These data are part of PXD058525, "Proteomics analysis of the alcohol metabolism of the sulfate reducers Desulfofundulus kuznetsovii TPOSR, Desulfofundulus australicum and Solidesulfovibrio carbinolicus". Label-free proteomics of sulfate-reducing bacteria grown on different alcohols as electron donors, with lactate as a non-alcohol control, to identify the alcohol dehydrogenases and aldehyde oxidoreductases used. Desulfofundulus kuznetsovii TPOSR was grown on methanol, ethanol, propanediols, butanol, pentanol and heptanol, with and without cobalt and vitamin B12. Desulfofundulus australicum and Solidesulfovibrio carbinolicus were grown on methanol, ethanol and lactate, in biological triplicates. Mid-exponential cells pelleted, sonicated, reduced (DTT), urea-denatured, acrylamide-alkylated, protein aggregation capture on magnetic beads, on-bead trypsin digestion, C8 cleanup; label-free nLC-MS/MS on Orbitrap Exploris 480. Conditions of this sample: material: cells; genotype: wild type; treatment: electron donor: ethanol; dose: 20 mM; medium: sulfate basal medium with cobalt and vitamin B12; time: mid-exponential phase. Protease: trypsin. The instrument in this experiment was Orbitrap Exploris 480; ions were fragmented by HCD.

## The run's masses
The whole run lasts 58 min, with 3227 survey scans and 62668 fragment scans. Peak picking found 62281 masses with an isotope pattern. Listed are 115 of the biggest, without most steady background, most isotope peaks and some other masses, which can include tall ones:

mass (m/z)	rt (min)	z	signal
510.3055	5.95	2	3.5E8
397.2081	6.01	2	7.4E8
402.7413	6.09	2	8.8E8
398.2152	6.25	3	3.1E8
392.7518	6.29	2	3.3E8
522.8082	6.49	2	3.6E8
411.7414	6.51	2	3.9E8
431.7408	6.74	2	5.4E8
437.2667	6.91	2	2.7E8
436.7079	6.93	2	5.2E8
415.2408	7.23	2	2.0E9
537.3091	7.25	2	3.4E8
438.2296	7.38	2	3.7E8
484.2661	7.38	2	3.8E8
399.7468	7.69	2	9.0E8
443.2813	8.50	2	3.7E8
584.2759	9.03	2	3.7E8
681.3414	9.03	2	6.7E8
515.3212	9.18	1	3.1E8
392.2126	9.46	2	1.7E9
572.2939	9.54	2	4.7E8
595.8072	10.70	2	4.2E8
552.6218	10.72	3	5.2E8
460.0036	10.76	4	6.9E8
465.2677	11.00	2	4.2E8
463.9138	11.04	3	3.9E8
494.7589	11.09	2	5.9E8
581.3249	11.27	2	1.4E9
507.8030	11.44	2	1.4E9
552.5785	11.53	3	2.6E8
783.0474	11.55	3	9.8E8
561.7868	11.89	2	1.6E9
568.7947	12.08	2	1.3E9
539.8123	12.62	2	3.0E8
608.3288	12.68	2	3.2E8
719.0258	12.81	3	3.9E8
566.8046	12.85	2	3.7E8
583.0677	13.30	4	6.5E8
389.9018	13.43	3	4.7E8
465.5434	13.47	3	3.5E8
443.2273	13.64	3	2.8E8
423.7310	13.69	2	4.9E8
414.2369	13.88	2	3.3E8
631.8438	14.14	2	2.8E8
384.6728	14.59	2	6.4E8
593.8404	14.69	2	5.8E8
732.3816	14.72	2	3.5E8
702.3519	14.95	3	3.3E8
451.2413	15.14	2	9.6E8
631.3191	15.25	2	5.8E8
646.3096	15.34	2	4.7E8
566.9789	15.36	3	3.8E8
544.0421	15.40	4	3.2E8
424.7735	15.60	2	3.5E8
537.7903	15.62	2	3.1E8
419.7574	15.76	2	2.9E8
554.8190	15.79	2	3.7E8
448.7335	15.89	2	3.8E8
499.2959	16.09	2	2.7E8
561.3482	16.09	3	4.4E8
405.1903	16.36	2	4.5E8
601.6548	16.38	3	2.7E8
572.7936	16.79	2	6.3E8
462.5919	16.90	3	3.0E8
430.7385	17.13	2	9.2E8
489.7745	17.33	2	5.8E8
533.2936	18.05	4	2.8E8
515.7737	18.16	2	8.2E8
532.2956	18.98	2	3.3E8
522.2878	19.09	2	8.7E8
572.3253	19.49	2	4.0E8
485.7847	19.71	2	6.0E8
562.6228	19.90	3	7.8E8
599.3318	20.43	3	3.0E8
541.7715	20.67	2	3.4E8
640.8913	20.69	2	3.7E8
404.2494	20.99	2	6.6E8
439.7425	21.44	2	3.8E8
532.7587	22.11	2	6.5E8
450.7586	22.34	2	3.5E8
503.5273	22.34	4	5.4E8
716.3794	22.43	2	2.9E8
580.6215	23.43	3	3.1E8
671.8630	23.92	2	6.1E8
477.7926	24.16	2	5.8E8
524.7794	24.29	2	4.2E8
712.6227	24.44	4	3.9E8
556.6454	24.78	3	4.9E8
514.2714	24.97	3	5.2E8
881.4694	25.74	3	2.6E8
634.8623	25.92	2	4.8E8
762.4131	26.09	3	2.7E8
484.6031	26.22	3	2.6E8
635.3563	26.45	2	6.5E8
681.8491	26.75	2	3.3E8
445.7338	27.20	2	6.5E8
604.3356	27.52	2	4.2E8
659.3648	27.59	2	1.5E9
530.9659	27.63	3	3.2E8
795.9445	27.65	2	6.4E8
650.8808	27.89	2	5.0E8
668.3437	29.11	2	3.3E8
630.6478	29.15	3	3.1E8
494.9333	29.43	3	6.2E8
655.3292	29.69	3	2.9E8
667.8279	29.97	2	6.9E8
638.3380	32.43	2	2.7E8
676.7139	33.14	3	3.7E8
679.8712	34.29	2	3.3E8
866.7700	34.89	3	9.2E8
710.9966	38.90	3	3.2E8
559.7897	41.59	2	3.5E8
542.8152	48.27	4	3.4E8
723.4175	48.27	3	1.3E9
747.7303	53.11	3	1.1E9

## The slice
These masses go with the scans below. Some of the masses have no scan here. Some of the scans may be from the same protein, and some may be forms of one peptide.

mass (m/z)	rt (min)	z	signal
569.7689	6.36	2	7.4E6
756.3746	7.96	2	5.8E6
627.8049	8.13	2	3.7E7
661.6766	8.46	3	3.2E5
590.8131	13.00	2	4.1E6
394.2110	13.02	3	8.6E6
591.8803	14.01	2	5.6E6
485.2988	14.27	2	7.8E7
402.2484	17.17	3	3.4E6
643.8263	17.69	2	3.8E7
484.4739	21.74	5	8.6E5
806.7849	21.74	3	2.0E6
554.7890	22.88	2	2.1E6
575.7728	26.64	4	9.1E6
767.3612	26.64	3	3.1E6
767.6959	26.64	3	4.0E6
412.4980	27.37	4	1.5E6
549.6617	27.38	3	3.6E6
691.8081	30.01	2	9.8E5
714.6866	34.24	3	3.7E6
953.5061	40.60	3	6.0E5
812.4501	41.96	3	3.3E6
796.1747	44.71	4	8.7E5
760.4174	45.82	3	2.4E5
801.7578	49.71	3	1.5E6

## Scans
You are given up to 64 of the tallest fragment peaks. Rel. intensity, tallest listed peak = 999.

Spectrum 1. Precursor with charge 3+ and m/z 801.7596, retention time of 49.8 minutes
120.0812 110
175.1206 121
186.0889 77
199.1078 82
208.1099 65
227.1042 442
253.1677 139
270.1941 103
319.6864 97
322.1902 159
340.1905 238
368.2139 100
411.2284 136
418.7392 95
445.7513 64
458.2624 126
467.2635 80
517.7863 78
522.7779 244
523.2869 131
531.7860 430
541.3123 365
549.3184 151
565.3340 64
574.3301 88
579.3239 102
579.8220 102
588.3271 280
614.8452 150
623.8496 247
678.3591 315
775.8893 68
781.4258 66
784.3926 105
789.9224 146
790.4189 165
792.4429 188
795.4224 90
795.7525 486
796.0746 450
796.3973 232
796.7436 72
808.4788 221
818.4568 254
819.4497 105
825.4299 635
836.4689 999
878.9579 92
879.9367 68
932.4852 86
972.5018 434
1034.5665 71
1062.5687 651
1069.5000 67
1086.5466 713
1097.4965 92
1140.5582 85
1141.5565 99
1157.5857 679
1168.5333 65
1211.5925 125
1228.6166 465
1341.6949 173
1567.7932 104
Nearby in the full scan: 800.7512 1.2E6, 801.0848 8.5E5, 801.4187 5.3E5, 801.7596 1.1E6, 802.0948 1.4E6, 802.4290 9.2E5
Candidate sequences:
#1 LRPSSPPTPEIAANFFENLFR	99%
Source protein: DNA-directed RNA polymerase subunit beta (rpoB, A0A4P6HLU9, Solidesulfovibrio carbinolicus)
Annotated peaks:
* 836.4689 = b8
* 1086.5466 = y8
* 1157.5857 = y9
* 1062.5687 = b10
* 825.4299 = y6
* 795.7525 = precursor-H2O^3
* 1228.6166 = y10
* 796.0746 = precursor-NH3^3
* 227.1042 = int(PE)
* 972.5018 = y7
* 531.7860 = b10^2
* 541.3123 = b5
* 678.3591 = y5
* 588.3271 = b11^2
* 818.4568 = b8-H2O
* 623.8496 = b12^2
* 522.7779 = b10-H2O^2
* 340.1905 = int(PEI)
* 1341.6949 = y11
* 790.4189 = b15^2 M+1
* 322.1902 = y2
* 549.3184 = y4
* 614.8452 = b12-H2O^2
* 789.9224 = b15^2
* 253.1677 = b2-NH3
* 411.2284 = int(PEIA)
* 458.2624 = b9-H2O^2
* 1211.5925 = y10-NH3
* 175.1206 = y1
* 120.0812 = immonium F
* 819.4497 = b8-NH3
* 1567.7932 = y13
* 270.1941 = b2
* 579.8220 = b11-NH3^2
* 579.3239 = b11-H2O^2
* 368.2139 = b7^2
* 1141.5565 = y9-NH3 M+1
* 319.6864 = b6^2
* 418.7392 = b8^2
* 1140.5582 = y9-NH3
* 199.1078 = int(PT)
* 467.2635 = b9^2
* 186.0889 = int(AN)
* 1034.5665 = a10
* 775.8893 = y13-NH3^2

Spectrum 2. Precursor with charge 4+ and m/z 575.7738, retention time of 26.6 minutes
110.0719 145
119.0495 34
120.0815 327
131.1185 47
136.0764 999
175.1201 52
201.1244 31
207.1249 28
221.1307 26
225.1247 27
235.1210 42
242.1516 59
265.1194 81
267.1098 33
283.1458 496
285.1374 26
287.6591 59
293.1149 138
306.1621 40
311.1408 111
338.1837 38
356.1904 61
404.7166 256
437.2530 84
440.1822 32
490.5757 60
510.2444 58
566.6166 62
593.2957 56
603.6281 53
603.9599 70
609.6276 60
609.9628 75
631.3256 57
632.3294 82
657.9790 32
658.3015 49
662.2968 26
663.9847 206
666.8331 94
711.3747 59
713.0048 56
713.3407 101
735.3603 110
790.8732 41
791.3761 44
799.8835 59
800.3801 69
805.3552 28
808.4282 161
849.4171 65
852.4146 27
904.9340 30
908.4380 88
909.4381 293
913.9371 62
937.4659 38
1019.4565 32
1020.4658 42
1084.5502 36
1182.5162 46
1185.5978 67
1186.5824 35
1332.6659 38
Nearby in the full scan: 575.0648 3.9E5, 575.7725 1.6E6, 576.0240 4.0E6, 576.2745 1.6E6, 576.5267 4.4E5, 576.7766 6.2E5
Candidate sequences:
#1 YFYEVEHFTFEPHHVYR	99%
Source protein: DNA-directed RNA polymerase subunit beta (rpoB, A0A4P6HLU9, Solidesulfovibrio carbinolicus)
Annotated peaks:
* 136.0764 = immonium Y
* 283.1458 = a2
* 120.0815 = immonium F
* 404.7166 = y6^2
* 663.9847 = y15^3
* 808.4282 = y6
* 110.0719 = immonium H
* 293.1149 = int(YE)
* 311.1408 = b2
* 735.3603 = y11^2
* 713.3407 = y16^3 M+1
* 666.8331 = y10^2
* 437.2530 = y3
* 265.1194 = int(YE-CO)
* 609.9628 = y14^3 M+1
* 800.3801 = y12^2 M+1
* 1185.5978 = y9
* 849.4171 = y13^2
* 566.6166 = y13^3
* 913.9371 = y14^2
* 356.1904 = y5^2
* 609.6276 = y14^3
* 490.5757 = y11^3
* 799.8835 = y12^2
* 711.3747 = y5
* 287.6591 = y4^2
* 593.2957 = y9^2
* 713.0048 = y16^3
* 175.1201 = y1
* 791.3761 = y12-NH3^2
* 235.1210 = int(PH)
* 790.8732 = y12-H2O^2
* 1332.6659 = y10
* 937.4659 = y7
* 338.1837 = y2
* 1084.5502 = y8
* 267.1098 = int(EH)
* 440.1822 = int(FYE)
* 904.9340 = y14-H2O^2
* 207.1249 = int(PH-CO)
* 285.1374 = int(HF)

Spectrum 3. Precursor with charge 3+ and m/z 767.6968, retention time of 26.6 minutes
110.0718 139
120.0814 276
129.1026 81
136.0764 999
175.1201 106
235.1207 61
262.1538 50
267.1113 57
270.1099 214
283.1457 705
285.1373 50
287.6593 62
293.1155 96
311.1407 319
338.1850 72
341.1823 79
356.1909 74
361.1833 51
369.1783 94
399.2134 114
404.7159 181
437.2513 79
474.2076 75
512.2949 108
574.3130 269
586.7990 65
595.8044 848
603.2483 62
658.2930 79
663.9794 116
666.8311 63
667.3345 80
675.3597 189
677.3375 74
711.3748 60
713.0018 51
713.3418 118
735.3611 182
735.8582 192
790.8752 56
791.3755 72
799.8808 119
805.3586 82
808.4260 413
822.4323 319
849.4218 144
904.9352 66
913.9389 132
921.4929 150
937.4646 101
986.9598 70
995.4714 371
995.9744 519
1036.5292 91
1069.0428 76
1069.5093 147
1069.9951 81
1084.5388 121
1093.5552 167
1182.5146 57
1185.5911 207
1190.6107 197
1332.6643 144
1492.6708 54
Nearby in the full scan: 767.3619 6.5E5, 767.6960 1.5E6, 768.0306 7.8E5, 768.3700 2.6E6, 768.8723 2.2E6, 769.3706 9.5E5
Candidate sequences:
#1 YFYEVEHFTFEPHHVYR at M+1	99%
Source protein: DNA-directed RNA polymerase subunit beta (rpoB, A0A4P6HLU9, Solidesulfovibrio carbinolicus)
Annotated peaks:
* 136.0764 = immonium Y
* 283.1457 = a2
* 995.9744 = y15^2 M+1
* 808.4260 = y6
* 995.4714 = y15^2
* 311.1407 = b2
* 120.0814 = immonium F
* 574.3130 = y4
* 1185.5911 = y9
* 735.8582 = y11^2 M+1
* 735.3611 = y11^2
* 404.7159 = y6^2
* 1332.6643 = y10
* 849.4218 = y13^2
* 110.0718 = immonium H
* 913.9389 = y14^2
* 1084.5388 = y8
* 799.8808 = y12^2
* 713.3418 = y16^3 M+1
* 663.9794 = y15^3
* 175.1201 = y1
* 937.4646 = y7
* 293.1155 = int(YE)
* 667.3345 = y10^2 M+1
* 437.2513 = y3
* 474.2076 = b3
* 356.1909 = y5^2
* 791.3755 = y12-NH3^2
* 338.1850 = y2
* 986.9598 = y15-NH3^2
* 904.9352 = y14-H2O^2
* 666.8311 = y10^2
* 287.6593 = y4^2
* 603.2483 = b4
* 235.1207 = int(PH)
* 711.3748 = y5
* 267.1113 = int(EH)
* 790.8752 = y12-H2O^2
* 1492.6708 = b11
* 713.0018 = y16^3
* 285.1373 = int(HF)

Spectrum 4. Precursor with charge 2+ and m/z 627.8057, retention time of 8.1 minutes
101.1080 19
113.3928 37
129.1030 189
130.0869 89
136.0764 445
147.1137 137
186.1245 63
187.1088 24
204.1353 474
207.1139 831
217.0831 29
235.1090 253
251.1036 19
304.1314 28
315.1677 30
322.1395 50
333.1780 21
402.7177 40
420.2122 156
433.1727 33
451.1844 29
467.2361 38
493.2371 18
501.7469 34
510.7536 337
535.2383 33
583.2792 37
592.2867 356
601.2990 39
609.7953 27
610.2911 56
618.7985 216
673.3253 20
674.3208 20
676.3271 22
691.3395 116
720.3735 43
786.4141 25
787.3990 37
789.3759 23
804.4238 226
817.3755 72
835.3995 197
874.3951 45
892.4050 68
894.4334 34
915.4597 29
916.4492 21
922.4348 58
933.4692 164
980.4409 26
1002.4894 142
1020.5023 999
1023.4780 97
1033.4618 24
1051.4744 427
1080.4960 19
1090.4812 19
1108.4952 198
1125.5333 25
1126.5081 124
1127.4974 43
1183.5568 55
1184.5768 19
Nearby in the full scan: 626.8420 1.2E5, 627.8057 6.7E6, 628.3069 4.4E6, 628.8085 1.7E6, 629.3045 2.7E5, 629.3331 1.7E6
Candidate sequences:
#1 AYSEIRDSEGK	99%
Source protein: DNA-directed RNA polymerase subunit beta (rpoB, A0A4P6HLU9, Solidesulfovibrio carbinolicus)
Annotated peaks:
* 1020.5023 = y9
* 207.1139 = a2
* 204.1353 = y2
* 136.0764 = immonium Y
* 1051.4744 = b9
* 592.2867 = y10^2
* 510.7536 = y9^2
* 235.1090 = b2
* 804.4238 = y7
* 618.7985 = precursor-H2O^2
* 1108.4952 = b10
* 835.3995 = b7
* 129.1030 = y1-H2O
* 933.4692 = y8
* 420.2122 = y4
* 1002.4894 = y9-H2O
* 147.1137 = y1
* 691.3395 = y6
* 1023.4780 = a9
* 130.0869 = y1-NH3
* 186.1245 = y2-H2O
* 922.4348 = b8
* 1183.5568 = y10
* 322.1395 = b3
* 720.3735 = b6
* 402.7177 = y7^2
* 467.2361 = y8^2
* 787.3990 = y7-NH3
* 583.2792 = y10-H2O^2
* 894.4334 = a8
* 501.7469 = y9-H2O^2
* 433.1727 = b4-H2O
* 535.2383 = y5
* 315.1677 = y3-H2O
* 217.0831 = int(SE)
* 451.1844 = b4
* 915.4597 = y8-H2O
* 304.1314 = b3-H2O
* 786.4141 = y7-H2O
* 187.1088 = y2-NH3
* 1033.4618 = b9-H2O
* 916.4492 = y8-NH3
* 333.1780 = y3
* 673.3253 = y6-H2O
* 101.1080 = immonium K
* 251.1036 = int(YS)
* 1080.4960 = a10
* 1090.4812 = b10-H2O

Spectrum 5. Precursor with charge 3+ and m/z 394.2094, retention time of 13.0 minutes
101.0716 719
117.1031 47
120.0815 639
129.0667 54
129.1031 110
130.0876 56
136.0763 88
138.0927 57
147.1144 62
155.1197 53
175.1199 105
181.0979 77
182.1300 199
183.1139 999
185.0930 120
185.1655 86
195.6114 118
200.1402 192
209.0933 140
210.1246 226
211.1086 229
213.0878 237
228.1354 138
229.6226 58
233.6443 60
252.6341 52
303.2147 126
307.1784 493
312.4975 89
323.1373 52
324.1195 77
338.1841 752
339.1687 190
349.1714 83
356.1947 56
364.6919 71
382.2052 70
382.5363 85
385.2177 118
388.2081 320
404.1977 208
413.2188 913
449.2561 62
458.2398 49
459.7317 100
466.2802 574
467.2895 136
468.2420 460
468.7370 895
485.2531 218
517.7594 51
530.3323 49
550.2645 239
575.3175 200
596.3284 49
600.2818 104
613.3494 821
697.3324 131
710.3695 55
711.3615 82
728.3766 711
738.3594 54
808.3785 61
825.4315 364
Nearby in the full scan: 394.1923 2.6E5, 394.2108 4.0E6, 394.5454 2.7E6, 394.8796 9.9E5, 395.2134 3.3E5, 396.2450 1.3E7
Candidate sequences:
#1 QVQPDFYRK	99%
Source protein: DNA-directed RNA polymerase subunit beta (rpoB, A0A4P6HLU9, Solidesulfovibrio carbinolicus)
Annotated peaks:
* 413.2188 = y6^2
* 468.7370 = y7-NH3^2
* 613.3494 = y4
* 338.1841 = b3-H2O
* 101.0716 = a1
* 728.3766 = y5
* 120.0815 = immonium F
* 466.2802 = y3
* 307.1784 = y4^2
* 468.2420 = y7-H2O^2
* 825.4315 = y6
* 388.2081 = precursor-H2O^3
* 550.2645 = b5-H2O
* 213.0878 = int(PD)
* 211.1086 = b2-NH3
* 210.1246 = b2-H2O
* 200.1402 = a2
* 339.1687 = b3-NH3
* 228.1354 = b2
* 697.3324 = b6-H2O
* 303.2147 = y2
* 185.0930 = int(PD-CO)
* 129.1031 = y1-H2O
* 136.0763 = immonium Y
* 364.6919 = y5^2
* 147.1144 = y1
* 449.2561 = y3-NH3
* 233.6443 = y3^2
* 356.1947 = b3
* 130.0876 = y1-NH3
* 710.3695 = y5-H2O
* 517.7594 = b8^2
* 596.3284 = y4-NH3

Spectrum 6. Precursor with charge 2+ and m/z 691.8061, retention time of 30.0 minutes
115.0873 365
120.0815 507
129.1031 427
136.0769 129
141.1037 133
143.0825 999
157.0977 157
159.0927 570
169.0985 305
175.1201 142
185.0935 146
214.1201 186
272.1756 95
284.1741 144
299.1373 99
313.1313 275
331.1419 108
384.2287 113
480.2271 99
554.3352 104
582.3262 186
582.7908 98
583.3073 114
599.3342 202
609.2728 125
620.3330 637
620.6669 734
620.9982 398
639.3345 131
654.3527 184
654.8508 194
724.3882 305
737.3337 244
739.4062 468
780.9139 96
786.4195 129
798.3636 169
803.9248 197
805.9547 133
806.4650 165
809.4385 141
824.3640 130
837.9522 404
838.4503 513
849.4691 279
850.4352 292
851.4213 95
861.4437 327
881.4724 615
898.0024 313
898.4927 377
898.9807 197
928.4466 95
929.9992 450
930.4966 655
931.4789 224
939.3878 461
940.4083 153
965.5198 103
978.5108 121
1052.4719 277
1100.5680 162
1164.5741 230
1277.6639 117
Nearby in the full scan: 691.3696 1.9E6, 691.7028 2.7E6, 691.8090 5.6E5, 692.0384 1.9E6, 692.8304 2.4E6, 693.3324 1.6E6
Candidate sequences:
#1 GSWLDFDYDHK	90%
Source protein: DNA-directed RNA polymerase subunit beta (rpoB, A0A4P6HLU9, Solidesulfovibrio carbinolicus)
Annotated peaks:
* 159.0927 = immonium W
* 120.0815 = immonium F
* 939.3878 = y7
* 129.1031 = y1-H2O
* 1052.4719 = y8
* 313.1313 = b3-H2O
* 284.1741 = y2
* 824.3640 = y6
* 136.0769 = immonium Y
* 331.1419 = b3
Probable co-eluting peptide: AAAPSGGLGLLGEKLQEAM[Oxidation]SR, charge 3, m/z 691.37; its peaks: b2 143.0825, y1 175.1201, b3 214.1201, y4 480.2271, y5 609.2728, y6 737.3337, y8 978.5108, y10 1164.5741, y11 1277.6639

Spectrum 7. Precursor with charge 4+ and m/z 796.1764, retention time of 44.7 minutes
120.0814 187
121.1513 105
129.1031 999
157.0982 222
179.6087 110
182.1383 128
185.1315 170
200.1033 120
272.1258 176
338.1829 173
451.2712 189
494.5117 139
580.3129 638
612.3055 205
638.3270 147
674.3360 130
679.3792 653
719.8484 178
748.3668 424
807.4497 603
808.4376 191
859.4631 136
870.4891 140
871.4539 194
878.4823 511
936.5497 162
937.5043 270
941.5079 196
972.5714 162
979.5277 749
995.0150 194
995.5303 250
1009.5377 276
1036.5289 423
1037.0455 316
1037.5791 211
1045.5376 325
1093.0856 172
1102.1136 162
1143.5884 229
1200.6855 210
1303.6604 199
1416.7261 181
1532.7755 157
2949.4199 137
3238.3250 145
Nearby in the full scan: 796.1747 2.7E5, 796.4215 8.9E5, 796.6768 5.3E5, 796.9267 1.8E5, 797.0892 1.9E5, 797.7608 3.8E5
Candidate sequences:
#1 GVDTSSSIRDTLALDKTIDTITAQVEIYR	99%
Source protein: DNA-directed RNA polymerase subunit beta (rpoB, A0A4P6HLU9, Solidesulfovibrio carbinolicus)
Annotated peaks:
* 129.1031 = a2
* 979.5277 = y8
* 679.3792 = y5
* 580.3129 = y4
* 807.4497 = y6
* 878.4823 = y7
* 1036.5289 = b20-H2O^2
* 1045.5376 = b20^2
* 1037.0455 = b20-NH3^2
* 937.5043 = b18^2
* 1143.5884 = b22-H2O^2
* 157.0982 = b2
* 1303.6604 = b13
* 995.0150 = b19^2
* 451.2712 = y3
* 1416.7261 = b14
* 272.1258 = b3
* 338.1829 = y2
* 1093.0856 = b21-H2O^2
* 185.1315 = int(LA)
* 200.1033 = int(AQ)

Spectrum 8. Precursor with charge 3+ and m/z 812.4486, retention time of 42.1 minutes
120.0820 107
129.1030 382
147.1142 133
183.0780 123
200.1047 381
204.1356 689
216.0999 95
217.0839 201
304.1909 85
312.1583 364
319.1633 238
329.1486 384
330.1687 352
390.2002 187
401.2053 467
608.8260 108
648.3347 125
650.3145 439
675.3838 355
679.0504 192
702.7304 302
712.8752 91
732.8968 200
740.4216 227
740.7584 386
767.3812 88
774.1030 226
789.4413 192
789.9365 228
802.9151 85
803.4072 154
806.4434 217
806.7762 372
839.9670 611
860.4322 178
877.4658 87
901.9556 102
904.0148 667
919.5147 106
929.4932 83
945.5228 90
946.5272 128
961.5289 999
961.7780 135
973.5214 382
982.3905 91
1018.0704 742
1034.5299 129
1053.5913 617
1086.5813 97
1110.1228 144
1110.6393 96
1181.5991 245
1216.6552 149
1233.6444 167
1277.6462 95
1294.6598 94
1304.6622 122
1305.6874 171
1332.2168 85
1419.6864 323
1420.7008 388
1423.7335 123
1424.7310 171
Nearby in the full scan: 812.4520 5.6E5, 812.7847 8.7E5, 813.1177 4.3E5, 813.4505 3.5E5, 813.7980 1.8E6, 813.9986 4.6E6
Candidate sequences:
#1 DTLALDKTIDTITAQVEIYRR	99%
Source protein: DNA-directed RNA polymerase subunit beta (rpoB, A0A4P6HLU9, Solidesulfovibrio carbinolicus)
Annotated peaks:
* 961.5289 = y16^2
* 1018.0704 = y17^2
* 904.0148 = y15^2
* 1053.5913 = y18^2
* 839.9670 = y14^2
* 401.2053 = b4
* 740.7584 = y19^3 M+1
* 200.1047 = int(AQ)
* 806.7762 = precursor-NH3^3
* 312.1583 = b3-H2O
* 675.3838 = y11^2
* 330.1687 = b3
* 702.7304 = y18^3
* 789.9365 = y13^2 M+1
* 740.4216 = y19^3
* 774.1030 = y20^3
* 806.4434 = precursor-H2O^3
* 217.0839 = b2
* 732.8968 = y12^2
* 789.4413 = y13^2
* 1110.1228 = y19^2
* 946.5272 = y7-NH3
* 1086.5813 = b10
* 304.1909 = y4^2

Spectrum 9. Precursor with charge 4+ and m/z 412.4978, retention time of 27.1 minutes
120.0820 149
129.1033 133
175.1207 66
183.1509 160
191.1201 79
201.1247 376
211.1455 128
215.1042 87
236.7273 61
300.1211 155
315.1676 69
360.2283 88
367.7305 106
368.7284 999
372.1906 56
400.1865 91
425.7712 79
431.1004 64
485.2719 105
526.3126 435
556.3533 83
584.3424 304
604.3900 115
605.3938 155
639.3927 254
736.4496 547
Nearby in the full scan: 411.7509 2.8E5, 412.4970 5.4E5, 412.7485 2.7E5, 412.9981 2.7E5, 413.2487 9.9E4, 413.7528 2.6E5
Candidate sequences:
#1 LKDAGVVDLPLLHTR	90%
Source protein: DNA-directed RNA polymerase subunit beta (rpoB, A0A4P6HLU9, Solidesulfovibrio carbinolicus)
Annotated peaks:
* 368.7284 = y6^2
* 736.4496 = y6
* 526.3126 = y4
* 584.3424 = b6
* 639.3927 = y5
* 183.1509 = int(LP-CO)
* 211.1455 = int(LP)
* 485.2719 = b5
* 215.1042 = int(VD)
* 315.1676 = int(KDA)
* 175.1207 = y1
* 372.1906 = int(KDAG)

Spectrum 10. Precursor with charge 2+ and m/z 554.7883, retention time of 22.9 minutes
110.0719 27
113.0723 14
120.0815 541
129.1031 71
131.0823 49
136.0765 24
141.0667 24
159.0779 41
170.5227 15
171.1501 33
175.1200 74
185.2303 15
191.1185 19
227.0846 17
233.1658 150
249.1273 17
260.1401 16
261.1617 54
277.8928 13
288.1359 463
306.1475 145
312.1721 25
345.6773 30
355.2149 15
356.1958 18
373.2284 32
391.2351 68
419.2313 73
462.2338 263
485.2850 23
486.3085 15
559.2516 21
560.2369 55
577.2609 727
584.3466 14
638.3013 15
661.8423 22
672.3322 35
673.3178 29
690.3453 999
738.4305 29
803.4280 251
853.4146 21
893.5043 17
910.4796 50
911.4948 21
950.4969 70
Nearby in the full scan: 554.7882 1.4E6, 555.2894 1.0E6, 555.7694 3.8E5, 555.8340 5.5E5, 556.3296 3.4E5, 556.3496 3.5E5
Candidate sequences:
#1 GTFIIN[Deamidated]GTER	99%
Source protein: DNA-directed RNA polymerase subunit beta (rpoB, A0A4P6HLU9, Solidesulfovibrio carbinolicus)
Annotated peaks:
* 690.3453 = y6
* 577.2609 = y5
* 120.0815 = immonium F
* 288.1359 = b3-H2O
* 462.2338 = y4
* 803.4280 = y7
* 233.1658 = int(FI-CO)
* 306.1475 = b3
* 175.1200 = y1
* 419.2313 = b4
* 950.4969 = y8
* 391.2351 = a4
* 560.2369 = y5-NH3
* 261.1617 = int(FI)
* 131.0823 = a2
* 159.0779 = b2
* 672.3322 = y6-H2O
* 345.6773 = y6^2
* 673.3178 = y6-NH3
* 141.0667 = b2-H2O
* 559.2516 = y5-H2O
* 249.1273 = int(TF)

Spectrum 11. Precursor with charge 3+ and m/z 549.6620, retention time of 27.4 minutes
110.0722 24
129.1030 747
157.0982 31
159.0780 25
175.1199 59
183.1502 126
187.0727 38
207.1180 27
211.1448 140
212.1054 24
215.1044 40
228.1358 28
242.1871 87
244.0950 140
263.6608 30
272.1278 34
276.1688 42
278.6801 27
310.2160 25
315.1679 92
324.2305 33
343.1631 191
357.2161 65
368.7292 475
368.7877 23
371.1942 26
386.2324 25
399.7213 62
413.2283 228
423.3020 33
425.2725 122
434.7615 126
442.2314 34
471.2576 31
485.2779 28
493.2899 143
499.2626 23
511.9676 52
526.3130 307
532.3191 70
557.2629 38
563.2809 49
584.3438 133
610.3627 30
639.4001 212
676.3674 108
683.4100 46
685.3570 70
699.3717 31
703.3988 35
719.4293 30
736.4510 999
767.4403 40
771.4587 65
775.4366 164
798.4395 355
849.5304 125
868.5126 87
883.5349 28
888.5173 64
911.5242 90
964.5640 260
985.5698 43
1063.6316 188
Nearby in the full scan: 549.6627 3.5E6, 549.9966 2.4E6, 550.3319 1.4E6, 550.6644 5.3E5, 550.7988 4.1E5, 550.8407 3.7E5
Same neutral mass as scan 9, at another charge and at about the same time. Shared peaks include scan 9's b5, b6, y1, y4, y5, y6 and y6^2.
Candidate sequences:
#1 LKDAGVVDLPLLHTR	99%
Source protein: DNA-directed RNA polymerase subunit beta (rpoB, A0A4P6HLU9, Solidesulfovibrio carbinolicus)
Annotated peaks:
* 736.4510 = y6
* 129.1030 = int(GV-CO)
* 368.7292 = y6^2
* 798.4395 = b8
* 526.3130 = y4
* 964.5640 = y8
* 413.2283 = y3
* 639.4001 = y5
* 343.1631 = int(DAGV)
* 1063.6316 = y9
* 211.1448 = int(LP)
* 244.0950 = int(DAG)
* 584.3438 = b6
* 183.1502 = int(LP-CO)
* 849.5304 = y7
* 425.2725 = y7^2
* 315.1679 = int(KDA)
* 911.5242 = b9
* 242.1871 = b2
* 532.3191 = y9^2
* 357.2161 = b3
* 399.7213 = b8^2
* 175.1199 = y1
* 511.9676 = y14^3
* 683.4100 = b7
* 276.1688 = y2
* 767.4403 = y14^2
* 215.1044 = int(VD)
* 187.0727 = int(DA)
* 703.3988 = y13^2
* 324.2305 = int(LPL)
* 157.0982 = int(GV)
* 263.6608 = y4^2
* 610.3627 = y11^2
* 719.4293 = y6-NH3
* 485.2779 = b5
* 228.1358 = int(AGV)
* 883.5349 = a9
* 207.1180 = y3^2
* 371.1942 = int(GVVD)
* 159.0780 = int(DA-CO)
* 110.0722 = immonium H

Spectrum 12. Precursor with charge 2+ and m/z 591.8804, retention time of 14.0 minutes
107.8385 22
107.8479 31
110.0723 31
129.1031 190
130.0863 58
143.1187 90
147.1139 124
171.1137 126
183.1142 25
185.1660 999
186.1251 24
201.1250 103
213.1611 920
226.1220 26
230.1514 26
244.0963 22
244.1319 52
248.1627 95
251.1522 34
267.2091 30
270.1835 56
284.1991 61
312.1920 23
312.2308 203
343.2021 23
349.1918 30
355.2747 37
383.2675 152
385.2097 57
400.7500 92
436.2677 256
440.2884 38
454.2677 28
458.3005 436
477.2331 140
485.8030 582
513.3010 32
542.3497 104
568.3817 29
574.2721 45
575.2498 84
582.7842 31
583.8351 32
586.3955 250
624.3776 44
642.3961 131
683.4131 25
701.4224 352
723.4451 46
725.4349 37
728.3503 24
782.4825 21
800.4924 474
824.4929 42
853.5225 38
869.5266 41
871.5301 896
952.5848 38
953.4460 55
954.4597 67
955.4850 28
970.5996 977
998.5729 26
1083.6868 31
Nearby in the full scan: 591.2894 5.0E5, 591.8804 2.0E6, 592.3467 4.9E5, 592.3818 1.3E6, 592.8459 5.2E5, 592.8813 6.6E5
Candidate sequences:
#1 VIVAVDKPITK	99%
Source protein: DNA-directed RNA polymerase subunit beta (rpoB, A0A4P6HLU9, Solidesulfovibrio carbinolicus)
Annotated peaks:
* 185.1660 = a2
* 970.5996 = y9
* 213.1611 = b2
* 871.5301 = y8
* 485.8030 = y9^2
* 800.4924 = y7
* 458.3005 = y4
* 701.4224 = y6
* 436.2677 = y8^2
* 586.3955 = y5
* 312.2308 = b3
* 129.1031 = y1-H2O
* 383.2675 = b4
* 171.1137 = int(VA)
* 147.1139 = y1
* 542.3497 = y10^2
* 248.1627 = y2
* 400.7500 = y7^2
* 143.1187 = int(VA-CO)
* 284.1991 = int(IVA)
* 130.0863 = y1-NH3
* 385.2097 = int(VAVD)
* 270.1835 = int(VAV)
* 244.1319 = int(DK)
* 440.2884 = y4-H2O
* 853.5225 = y8-H2O
* 952.5848 = y9-H2O
* 355.2747 = a4
* 1083.6868 = y10
* 568.3817 = y5-H2O
* 454.2677 = int(DKPI)
* 230.1514 = y2-H2O
* 683.4131 = y6-H2O
* 312.1920 = int(PIT)
* 343.2021 = int(VDK)
* 782.4825 = y7-H2O

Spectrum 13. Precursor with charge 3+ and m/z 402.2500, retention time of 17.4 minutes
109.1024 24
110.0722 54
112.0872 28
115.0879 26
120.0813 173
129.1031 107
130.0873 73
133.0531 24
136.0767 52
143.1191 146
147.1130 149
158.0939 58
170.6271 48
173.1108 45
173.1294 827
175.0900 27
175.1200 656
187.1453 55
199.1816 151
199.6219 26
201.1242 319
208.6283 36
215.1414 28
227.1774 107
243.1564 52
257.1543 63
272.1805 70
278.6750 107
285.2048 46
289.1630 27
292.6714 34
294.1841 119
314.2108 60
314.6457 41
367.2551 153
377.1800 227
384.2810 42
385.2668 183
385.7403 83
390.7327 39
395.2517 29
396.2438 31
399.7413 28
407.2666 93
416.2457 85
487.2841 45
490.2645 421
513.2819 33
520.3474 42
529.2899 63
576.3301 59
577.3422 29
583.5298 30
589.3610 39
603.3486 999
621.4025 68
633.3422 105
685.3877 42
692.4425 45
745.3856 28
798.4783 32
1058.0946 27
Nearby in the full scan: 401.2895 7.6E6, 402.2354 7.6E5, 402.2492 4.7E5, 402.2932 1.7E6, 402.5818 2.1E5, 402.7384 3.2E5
Candidate sequences:
#1 RKMPATILFK	99%
Source protein: DNA-directed RNA polymerase subunit beta (rpoB, A0A4P6HLU9, Solidesulfovibrio carbinolicus)
Annotated peaks:
* 120.0813 = immonium F
* 147.1130 = y1
* 294.1841 = y2
* 129.1031 = y1-H2O
* 407.2666 = y3
* 416.2457 = b3
* 130.0873 = y1-NH3
* 621.4025 = y5
* 257.1543 = b4^2
* 285.2048 = b2
* 692.4425 = y6
* 685.3877 = b6
* 520.3474 = y4
* 390.7327 = b7-H2O^2
* 208.6283 = b3^2
* 292.6714 = b5^2
* 798.4783 = b7
* 396.2438 = precursor-H2O^3
* 395.2517 = y7^2
* 112.0872 = immonium R-NH3
* 399.7413 = b7^2
* 199.6219 = b3-H2O^2

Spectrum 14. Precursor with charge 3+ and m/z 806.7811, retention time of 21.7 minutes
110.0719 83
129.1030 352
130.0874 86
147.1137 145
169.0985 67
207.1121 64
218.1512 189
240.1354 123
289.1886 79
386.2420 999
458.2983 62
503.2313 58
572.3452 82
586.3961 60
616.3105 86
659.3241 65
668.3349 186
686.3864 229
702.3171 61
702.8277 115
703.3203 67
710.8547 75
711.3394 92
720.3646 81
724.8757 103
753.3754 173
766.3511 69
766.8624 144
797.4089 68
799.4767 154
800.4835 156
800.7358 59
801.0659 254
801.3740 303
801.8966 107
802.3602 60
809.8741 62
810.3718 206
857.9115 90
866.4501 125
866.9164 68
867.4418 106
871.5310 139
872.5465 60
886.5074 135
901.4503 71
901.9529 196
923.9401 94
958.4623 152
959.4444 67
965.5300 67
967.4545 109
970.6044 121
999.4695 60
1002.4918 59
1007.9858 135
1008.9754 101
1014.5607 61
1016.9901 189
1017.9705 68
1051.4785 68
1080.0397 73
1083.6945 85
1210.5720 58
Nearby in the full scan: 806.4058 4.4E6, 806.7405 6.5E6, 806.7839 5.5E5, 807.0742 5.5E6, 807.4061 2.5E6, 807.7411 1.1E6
Compared with scan 4, the neutral mass is about 1163.72 Da heavier. Shared peaks include scan 4's b6, b9 and y1.
Candidate sequences:
#1 AYSEIRDSEGKVIVAVDKPITK	90%
Source protein: DNA-directed RNA polymerase subunit beta (rpoB, A0A4P6HLU9, Solidesulfovibrio carbinolicus)
Annotated peaks:
* 129.1030 = y1-H2O
* 668.3349 = b12^2
* 800.4835 = y7
* 147.1137 = y1
* 871.5310 = y8
* 970.6044 = y9
* 724.8757 = b13^2
* 130.0874 = y1-NH3
* 1083.6945 = y10
* 720.3646 = b6
* 1051.4785 = b9
* 659.3241 = b12-H2O^2
* 207.1121 = a2
* 458.2983 = y4
* 586.3961 = y5

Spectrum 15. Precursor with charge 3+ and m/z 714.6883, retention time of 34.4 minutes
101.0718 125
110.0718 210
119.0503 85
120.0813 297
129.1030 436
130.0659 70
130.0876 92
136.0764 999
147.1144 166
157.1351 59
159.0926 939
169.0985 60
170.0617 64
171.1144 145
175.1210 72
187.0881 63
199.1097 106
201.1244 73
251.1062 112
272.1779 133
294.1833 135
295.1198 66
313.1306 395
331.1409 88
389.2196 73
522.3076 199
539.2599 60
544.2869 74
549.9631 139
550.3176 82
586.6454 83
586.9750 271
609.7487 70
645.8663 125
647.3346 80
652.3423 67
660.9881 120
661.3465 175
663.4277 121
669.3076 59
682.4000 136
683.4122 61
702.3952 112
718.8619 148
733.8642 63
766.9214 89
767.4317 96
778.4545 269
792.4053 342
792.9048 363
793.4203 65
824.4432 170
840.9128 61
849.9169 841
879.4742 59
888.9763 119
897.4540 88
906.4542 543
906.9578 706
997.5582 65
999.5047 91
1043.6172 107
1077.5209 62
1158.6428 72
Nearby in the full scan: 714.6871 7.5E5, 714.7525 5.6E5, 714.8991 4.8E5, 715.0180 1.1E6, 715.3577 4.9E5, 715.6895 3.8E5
Candidate sequences:
#1 GSWLDFDYDHKDILYVR	99%
Source protein: DNA-directed RNA polymerase subunit beta (rpoB, A0A4P6HLU9, Solidesulfovibrio carbinolicus)
Annotated peaks:
* 136.0764 = immonium Y
* 159.0926 = immonium W
* 849.9169 = y13^2
* 906.9578 = y14^2 M+1
* 906.4542 = y14^2
* 313.1306 = b3-H2O
* 792.9048 = y12^2 M+1
* 792.4053 = y12^2
* 120.0813 = immonium F
* 778.4545 = y6
* 110.0718 = immonium H
* 522.3076 = y8^2
* 661.3465 = y10^2
* 718.8619 = y11^2
* 663.4277 = y5
* 1043.6172 = y8
* 999.5047 = y15^2
* 897.4540 = y14-H2O^2
* 331.1409 = b3
* 175.1210 = y1
* 1158.6428 = y9
* 609.7487 = b10-H2O^2
* 652.3423 = y10-H2O^2
* 840.9128 = y13-H2O^2

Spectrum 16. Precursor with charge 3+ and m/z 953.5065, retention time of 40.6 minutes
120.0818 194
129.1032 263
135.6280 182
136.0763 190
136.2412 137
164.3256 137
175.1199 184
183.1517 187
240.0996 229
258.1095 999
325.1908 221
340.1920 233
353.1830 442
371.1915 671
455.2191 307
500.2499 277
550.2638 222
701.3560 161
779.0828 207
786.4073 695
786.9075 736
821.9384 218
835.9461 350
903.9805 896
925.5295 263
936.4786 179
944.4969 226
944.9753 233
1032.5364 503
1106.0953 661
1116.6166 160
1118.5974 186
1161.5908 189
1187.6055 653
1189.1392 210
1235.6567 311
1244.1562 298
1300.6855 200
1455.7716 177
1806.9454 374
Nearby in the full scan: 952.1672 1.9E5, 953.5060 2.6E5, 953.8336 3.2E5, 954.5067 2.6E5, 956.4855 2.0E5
Candidate sequences:
#1 EQIIYFGTVPLMTEKGTFIINGTER at M+1	90%
Source protein: DNA-directed RNA polymerase subunit beta (rpoB, A0A4P6HLU9, Solidesulfovibrio carbinolicus)
Annotated peaks:
* 258.1095 = b2
* 903.9805 = y16^2
* 371.1915 = b3
* 1106.0953 = y20^2
* 1187.6055 = y21^2
* 1032.5364 = y19^2
* 353.1830 = b3-H2O
* 1806.9454 = y16
* 1235.6567 = y11
* 1244.1562 = y22^2
* 240.0996 = b2-H2O
* 944.4969 = y17-H2O^2
* 1300.6855 = y23^2
* 120.0818 = immonium F
* 136.0763 = immonium Y
* 175.1199 = y1

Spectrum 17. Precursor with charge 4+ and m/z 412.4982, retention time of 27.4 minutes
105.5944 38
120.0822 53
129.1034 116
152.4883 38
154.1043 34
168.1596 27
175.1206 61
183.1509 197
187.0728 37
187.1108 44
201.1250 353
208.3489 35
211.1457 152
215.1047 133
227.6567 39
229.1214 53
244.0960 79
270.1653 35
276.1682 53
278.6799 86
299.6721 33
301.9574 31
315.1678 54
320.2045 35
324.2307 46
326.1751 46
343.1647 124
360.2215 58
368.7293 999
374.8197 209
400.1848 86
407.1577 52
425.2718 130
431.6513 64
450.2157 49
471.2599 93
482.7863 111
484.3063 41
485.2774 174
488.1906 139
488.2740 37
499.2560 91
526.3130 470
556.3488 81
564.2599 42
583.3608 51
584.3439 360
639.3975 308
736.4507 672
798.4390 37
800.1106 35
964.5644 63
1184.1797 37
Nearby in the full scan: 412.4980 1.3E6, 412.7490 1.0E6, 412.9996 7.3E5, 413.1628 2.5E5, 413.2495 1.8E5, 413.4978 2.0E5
The same neutral mass as scan 11, in a different charge state and at about the same time. Shared peaks include scan 11's y1, y2, y4, y5, y6, y6^2, y7^2 and y8.
Candidate sequences:
#1 LKDAGVVDLPLLHTR	99%
Source protein: DNA-directed RNA polymerase subunit beta (rpoB, A0A4P6HLU9, Solidesulfovibrio carbinolicus)
Annotated peaks:
* 368.7293 = y6^2
* 736.4507 = y6
* 526.3130 = y4
* 584.3439 = b6
* 201.1250 = int(DL-CO)
* 639.3975 = y5
* 183.1509 = int(LP-CO)
* 485.2774 = b5
* 211.1457 = int(LP)
* 215.1047 = int(VD)
* 425.2718 = y7^2
* 343.1647 = int(DAGV)
* 482.7863 = y8^2
* 556.3488 = a6
* 244.0960 = int(DAG)
* 964.5644 = y8
* 175.1206 = y1
* 315.1678 = int(KDA)
* 229.1214 = int(DL)
* 276.1682 = y2
* 324.2307 = int(LPL)
* 326.1751 = int(DLP)
* 187.1108 = int(VD-CO)
* 798.4390 = b8
* 187.0728 = int(DA)
* 320.2045 = y5^2

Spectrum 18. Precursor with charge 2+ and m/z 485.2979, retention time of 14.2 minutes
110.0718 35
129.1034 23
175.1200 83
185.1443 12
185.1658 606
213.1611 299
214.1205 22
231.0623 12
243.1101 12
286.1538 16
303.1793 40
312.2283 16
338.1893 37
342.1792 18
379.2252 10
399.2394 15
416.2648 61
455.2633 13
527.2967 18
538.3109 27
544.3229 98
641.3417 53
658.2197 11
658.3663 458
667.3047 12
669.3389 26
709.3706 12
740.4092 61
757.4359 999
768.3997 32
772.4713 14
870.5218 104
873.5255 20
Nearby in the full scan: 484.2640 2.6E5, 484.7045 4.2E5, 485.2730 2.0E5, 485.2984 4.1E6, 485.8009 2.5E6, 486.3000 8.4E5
Candidate sequences:
#1 VIVNQLQR	99%
Source protein: DNA-directed RNA polymerase subunit beta (rpoB, A0A4P6HLU9, Solidesulfovibrio carbinolicus)
Annotated peaks:
* 757.4359 = y6
* 185.1658 = a2
* 658.3663 = y5
* 213.1611 = b2
* 870.5218 = y7
* 544.3229 = y4
* 175.1200 = y1
* 416.2648 = y3
* 740.4092 = y6-NH3
* 641.3417 = y5-NH3
* 303.1793 = y2
* 214.1205 = int(VN)
* 342.1792 = int(VNQ)
* 527.2967 = y4-NH3
* 286.1538 = y2-NH3
* 312.2283 = b3
* 399.2394 = y3-NH3
* 455.2633 = int(IVNQ)
* 243.1101 = int(NQ)
* 379.2252 = y6^2

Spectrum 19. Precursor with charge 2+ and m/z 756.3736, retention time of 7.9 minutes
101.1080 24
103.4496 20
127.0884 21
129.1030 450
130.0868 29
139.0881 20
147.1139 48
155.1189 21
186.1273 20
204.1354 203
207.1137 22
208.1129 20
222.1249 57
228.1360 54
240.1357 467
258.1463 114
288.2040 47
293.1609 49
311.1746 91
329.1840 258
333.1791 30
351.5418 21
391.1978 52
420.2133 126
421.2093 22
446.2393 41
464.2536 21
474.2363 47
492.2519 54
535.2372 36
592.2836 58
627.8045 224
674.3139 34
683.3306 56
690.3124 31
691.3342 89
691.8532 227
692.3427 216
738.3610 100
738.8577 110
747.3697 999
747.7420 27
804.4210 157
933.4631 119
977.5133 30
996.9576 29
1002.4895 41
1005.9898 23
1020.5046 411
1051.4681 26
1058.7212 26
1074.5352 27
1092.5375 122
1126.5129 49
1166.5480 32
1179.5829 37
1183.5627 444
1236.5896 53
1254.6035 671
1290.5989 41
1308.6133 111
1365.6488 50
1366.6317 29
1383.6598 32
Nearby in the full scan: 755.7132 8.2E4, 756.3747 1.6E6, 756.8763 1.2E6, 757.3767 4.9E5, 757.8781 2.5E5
Against scan 4, this peptide measures about 257.14 Da heavier. The peaks in common include that scan's y4, y5, y6, y7, y8, y9, y10 and y10^2. Moved by the same mass: that scan's b2 to 492.2519 (b4 here), b6 to 977.5133 (b8 here), b7 to 1092.5375 (b9 here), b8 to 1179.5829 (b10 here), b9 to 1308.6133 (b11 here).
Candidate sequences:
#1 EKAYSEIRDSEGK	99%
Source protein: DNA-directed RNA polymerase subunit beta (rpoB, A0A4P6HLU9, Solidesulfovibrio carbinolicus)
Annotated peaks:
* 747.3697 = precursor-H2O^2
* 1254.6035 = y11
* 240.1357 = b2-H2O
* 129.1030 = y1-H2O
* 1183.5627 = y10
* 1020.5046 = y9
* 329.1840 = b3
* 691.8532 = y12^2
* 627.8045 = y11^2
* 204.1354 = y2
* 804.4210 = y7
* 420.2133 = y4
* 1092.5375 = b9
* 933.4631 = y8
* 258.1463 = b2
* 1308.6133 = b11
* 311.1746 = b3-H2O
* 691.3342 = y6
* 592.2836 = y10^2
* 683.3306 = b12^2
* 492.2519 = b4
* 1236.5896 = y11-H2O
* 1365.6488 = b12
* 147.1139 = y1
* 474.2363 = b4-H2O
* 1002.4895 = y9-H2O
* 1290.5989 = b11-H2O
* 1179.5829 = b10
* 535.2372 = y5
* 674.3139 = y6-NH3
* 1166.5480 = y10-NH3
* 690.3124 = b6-H2O
* 977.5133 = b8
* 333.1791 = y3
* 130.0868 = y1-NH3
* 1074.5352 = b9-H2O
* 101.1080 = immonium K
* 464.2536 = a4

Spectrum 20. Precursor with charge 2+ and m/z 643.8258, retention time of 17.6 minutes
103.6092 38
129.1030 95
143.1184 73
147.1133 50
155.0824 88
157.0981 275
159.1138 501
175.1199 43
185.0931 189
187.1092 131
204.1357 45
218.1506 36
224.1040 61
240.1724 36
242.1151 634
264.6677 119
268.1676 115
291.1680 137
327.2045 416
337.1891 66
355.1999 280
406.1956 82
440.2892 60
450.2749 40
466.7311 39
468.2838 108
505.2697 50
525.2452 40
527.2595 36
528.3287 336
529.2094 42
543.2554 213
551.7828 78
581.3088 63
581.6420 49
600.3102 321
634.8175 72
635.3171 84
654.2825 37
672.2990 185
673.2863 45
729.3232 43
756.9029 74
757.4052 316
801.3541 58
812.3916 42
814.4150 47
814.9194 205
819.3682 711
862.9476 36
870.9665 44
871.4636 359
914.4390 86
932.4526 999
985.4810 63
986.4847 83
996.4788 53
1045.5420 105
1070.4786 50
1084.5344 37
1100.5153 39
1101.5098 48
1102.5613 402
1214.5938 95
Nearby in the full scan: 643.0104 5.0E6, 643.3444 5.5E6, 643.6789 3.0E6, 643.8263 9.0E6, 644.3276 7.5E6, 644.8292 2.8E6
Candidate sequences:
#1 SPGIIFEHDSGK	99%
Source protein: DNA-directed RNA polymerase subunit beta (rpoB, A0A4P6HLU9, Solidesulfovibrio carbinolicus)
Annotated peaks:
* 932.4526 = y8
* 819.3682 = y7
* 242.1151 = b3
* 327.2045 = a4
* 1102.5613 = y10
* 600.3102 = y11^2
* 355.1999 = b4
* 157.0981 = a2
* 543.2554 = y5
* 185.0931 = b2
* 672.2990 = y6
* 291.1680 = y3
* 187.1092 = y2-NH3
* 268.1676 = int(PGI)
* 468.2838 = b5
* 1045.5420 = y9
* 129.1030 = y1-H2O
* 155.0824 = int(PG)
* 914.4390 = y8-H2O
* 635.3171 = precursor-NH3^2
* 406.1956 = y4
* 551.7828 = y10^2
* 634.8175 = precursor-H2O^2
* 337.1891 = b4-H2O
* 224.1040 = b3-H2O
* 440.2892 = a5
* 801.3541 = y7-H2O
* 996.4788 = b9
* 147.1133 = y1
* 204.1357 = y2
* 529.2094 = int(FEHD)
* 450.2749 = b5-H2O
* 525.2452 = y5-H2O
* 466.7311 = y8^2
* 654.2825 = y6-H2O

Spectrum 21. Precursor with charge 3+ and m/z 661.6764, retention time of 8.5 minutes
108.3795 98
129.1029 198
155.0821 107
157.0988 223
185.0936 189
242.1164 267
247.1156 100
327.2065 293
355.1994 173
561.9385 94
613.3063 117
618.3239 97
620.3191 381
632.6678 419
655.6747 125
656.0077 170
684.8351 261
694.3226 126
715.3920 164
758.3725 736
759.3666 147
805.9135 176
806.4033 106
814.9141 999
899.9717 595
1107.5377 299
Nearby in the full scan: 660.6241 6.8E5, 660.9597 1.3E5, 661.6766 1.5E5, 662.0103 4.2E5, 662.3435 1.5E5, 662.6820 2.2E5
Relative to scan 20, the neutral mass is about 696.37 Da heavier. Shared peaks include scan 20's b2, b3 and b4. Shifted by that mass, divided by the ion's charge: scan 20's y8^2 to 814.9141 (y14^2 here), y10^2 to 899.9717 (y16^2 here).
Candidate sequences:
#1 SPGIIFEHDSGKSHTSRK	90%
Source protein: DNA-directed RNA polymerase subunit beta (rpoB, A0A4P6HLU9, Solidesulfovibrio carbinolicus)
Annotated peaks:
* 814.9141 = y14^2
* 758.3725 = y13^2
* 899.9717 = y16^2
* 632.6678 = y17^3
* 620.3191 = y11^2
* 327.2065 = a4
* 242.1164 = b3
* 684.8351 = y12^2
* 157.0988 = a2
* 129.1029 = y1-H2O
* 185.0936 = b2
* 805.9135 = y14-H2O^2
* 355.1994 = b4
* 656.0077 = precursor-NH3^3
* 715.3920 = y6
* 655.6747 = precursor-H2O^3
* 155.0821 = int(PG)
* 806.4033 = y14-NH3^2

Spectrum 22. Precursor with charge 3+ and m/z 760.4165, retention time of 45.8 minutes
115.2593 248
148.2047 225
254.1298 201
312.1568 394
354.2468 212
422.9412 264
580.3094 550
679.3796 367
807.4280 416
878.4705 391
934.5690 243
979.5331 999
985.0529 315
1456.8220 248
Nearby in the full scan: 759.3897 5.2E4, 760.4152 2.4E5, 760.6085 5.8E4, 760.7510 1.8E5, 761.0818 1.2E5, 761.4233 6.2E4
Relative to scan 7, this peptide measures about 902.45 Da lighter. The peaks in common include scan 7's y4, y5, y7 and y8.
Candidate sequences:
#1 DTLALDKTIDTITAQVEIYR	90%
Source protein: DNA-directed RNA polymerase subunit beta (rpoB, A0A4P6HLU9, Solidesulfovibrio carbinolicus)
Annotated peaks:
* 979.5331 = y8
* 580.3094 = y4
* 807.4280 = y6
* 312.1568 = b3-H2O
* 878.4705 = y7
* 679.3796 = y5

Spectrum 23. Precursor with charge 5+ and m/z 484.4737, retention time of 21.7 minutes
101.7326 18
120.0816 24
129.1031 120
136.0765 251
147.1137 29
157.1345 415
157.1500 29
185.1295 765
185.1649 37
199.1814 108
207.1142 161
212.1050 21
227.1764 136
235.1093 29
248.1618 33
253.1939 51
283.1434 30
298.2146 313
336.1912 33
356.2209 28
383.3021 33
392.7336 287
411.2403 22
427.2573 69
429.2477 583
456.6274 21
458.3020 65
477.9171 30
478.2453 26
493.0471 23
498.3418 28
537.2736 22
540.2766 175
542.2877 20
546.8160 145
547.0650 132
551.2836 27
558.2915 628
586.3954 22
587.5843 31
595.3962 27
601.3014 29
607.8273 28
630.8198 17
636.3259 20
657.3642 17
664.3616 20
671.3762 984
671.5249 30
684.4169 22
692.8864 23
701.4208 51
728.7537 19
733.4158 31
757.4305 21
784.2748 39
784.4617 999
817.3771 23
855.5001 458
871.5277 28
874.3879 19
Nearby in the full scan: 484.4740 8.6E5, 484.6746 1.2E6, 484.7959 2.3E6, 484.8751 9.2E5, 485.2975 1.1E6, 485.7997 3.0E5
The same neutral mass as scan 14, at another charge and at about the same time. The peaks in common include scan 14's y1, y4, y5 and y8.
Candidate sequences:
#1 AYSEIRDSEGKVIVAVDKPITK	90%
Source protein: DNA-directed RNA polymerase subunit beta (rpoB, A0A4P6HLU9, Solidesulfovibrio carbinolicus)
Annotated peaks:
* 136.0765 = immonium Y
* 207.1142 = a2
* 129.1031 = y1-H2O
* 427.2573 = y8-H2O^2
* 458.3020 = y4
* 701.4208 = y6
* 248.1618 = y2
* 147.1137 = y1
* 235.1093 = b2
* 871.5277 = y8
* 586.3954 = y5
* 456.6274 = y13^3
* 728.7537 = y20^3
Probable co-eluting peptide: LALLEPNAK, charge 2, m/z 484.80; its peaks: b2 185.1295, b3 298.2146, y4 429.2477, y5 558.2915, y6 671.3762, y7 784.4617, y8 855.5001

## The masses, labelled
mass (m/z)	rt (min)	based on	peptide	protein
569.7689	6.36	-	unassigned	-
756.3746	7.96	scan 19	EKAYSEIRDSEGK	rpoB
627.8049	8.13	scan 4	AYSEIRDSEGK	rpoB
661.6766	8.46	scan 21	SPGIIFEHDSGKSHTSRK	rpoB
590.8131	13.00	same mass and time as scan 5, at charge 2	QVQPDFYRK	rpoB
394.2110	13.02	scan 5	QVQPDFYRK	rpoB
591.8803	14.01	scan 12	VIVAVDKPITK	rpoB
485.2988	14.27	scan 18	VIVNQLQR	rpoB
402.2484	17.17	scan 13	RKMPATILFK	rpoB
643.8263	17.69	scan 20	SPGIIFEHDSGK	rpoB
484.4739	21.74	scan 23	AYSEIRDSEGKVIVAVDKPITK	rpoB
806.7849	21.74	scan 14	AYSEIRDSEGKVIVAVDKPITK	rpoB
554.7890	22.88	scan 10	GTFIIN[Deamidated]GTER	rpoB
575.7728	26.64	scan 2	YFYEVEHFTFEPHHVYR	rpoB
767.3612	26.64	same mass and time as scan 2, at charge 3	YFYEVEHFTFEPHHVYR	rpoB
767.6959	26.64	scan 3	YFYEVEHFTFEPHHVYR at M+1	rpoB
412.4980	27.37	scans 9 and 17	LKDAGVVDLPLLHTR	rpoB
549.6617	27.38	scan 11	LKDAGVVDLPLLHTR	rpoB
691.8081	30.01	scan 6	GSWLDFDYDHK	rpoB
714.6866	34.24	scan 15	GSWLDFDYDHKDILYVR	rpoB
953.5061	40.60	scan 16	EQIIYFGTVPLMTEKGTFIINGTER at M+1	rpoB
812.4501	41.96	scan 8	DTLALDKTIDTITAQVEIYRR	rpoB
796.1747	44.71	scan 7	GVDTSSSIRDTLALDKTIDTITAQVEIYR	rpoB
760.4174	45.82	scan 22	DTLALDKTIDTITAQVEIYR	rpoB
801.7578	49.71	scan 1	LRPSSPPTPEIAANFFENLFR	rpoB

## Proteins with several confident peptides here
- Scans 1, 2, 3, 4, 5, 6, 7, 8, 9, 10, 11, 12, 13, 14, 15, 16, 17, 18, 19, 20, 21, 22 and 23: 19 peptides of DNA-directed RNA polymerase subunit beta (rpoB, A0A4P6HLU9, Solidesulfovibrio carbinolicus). These scans cover residues 118-168, 180-196, 201-210, 222-271 and 325-390 of its 1369 residues.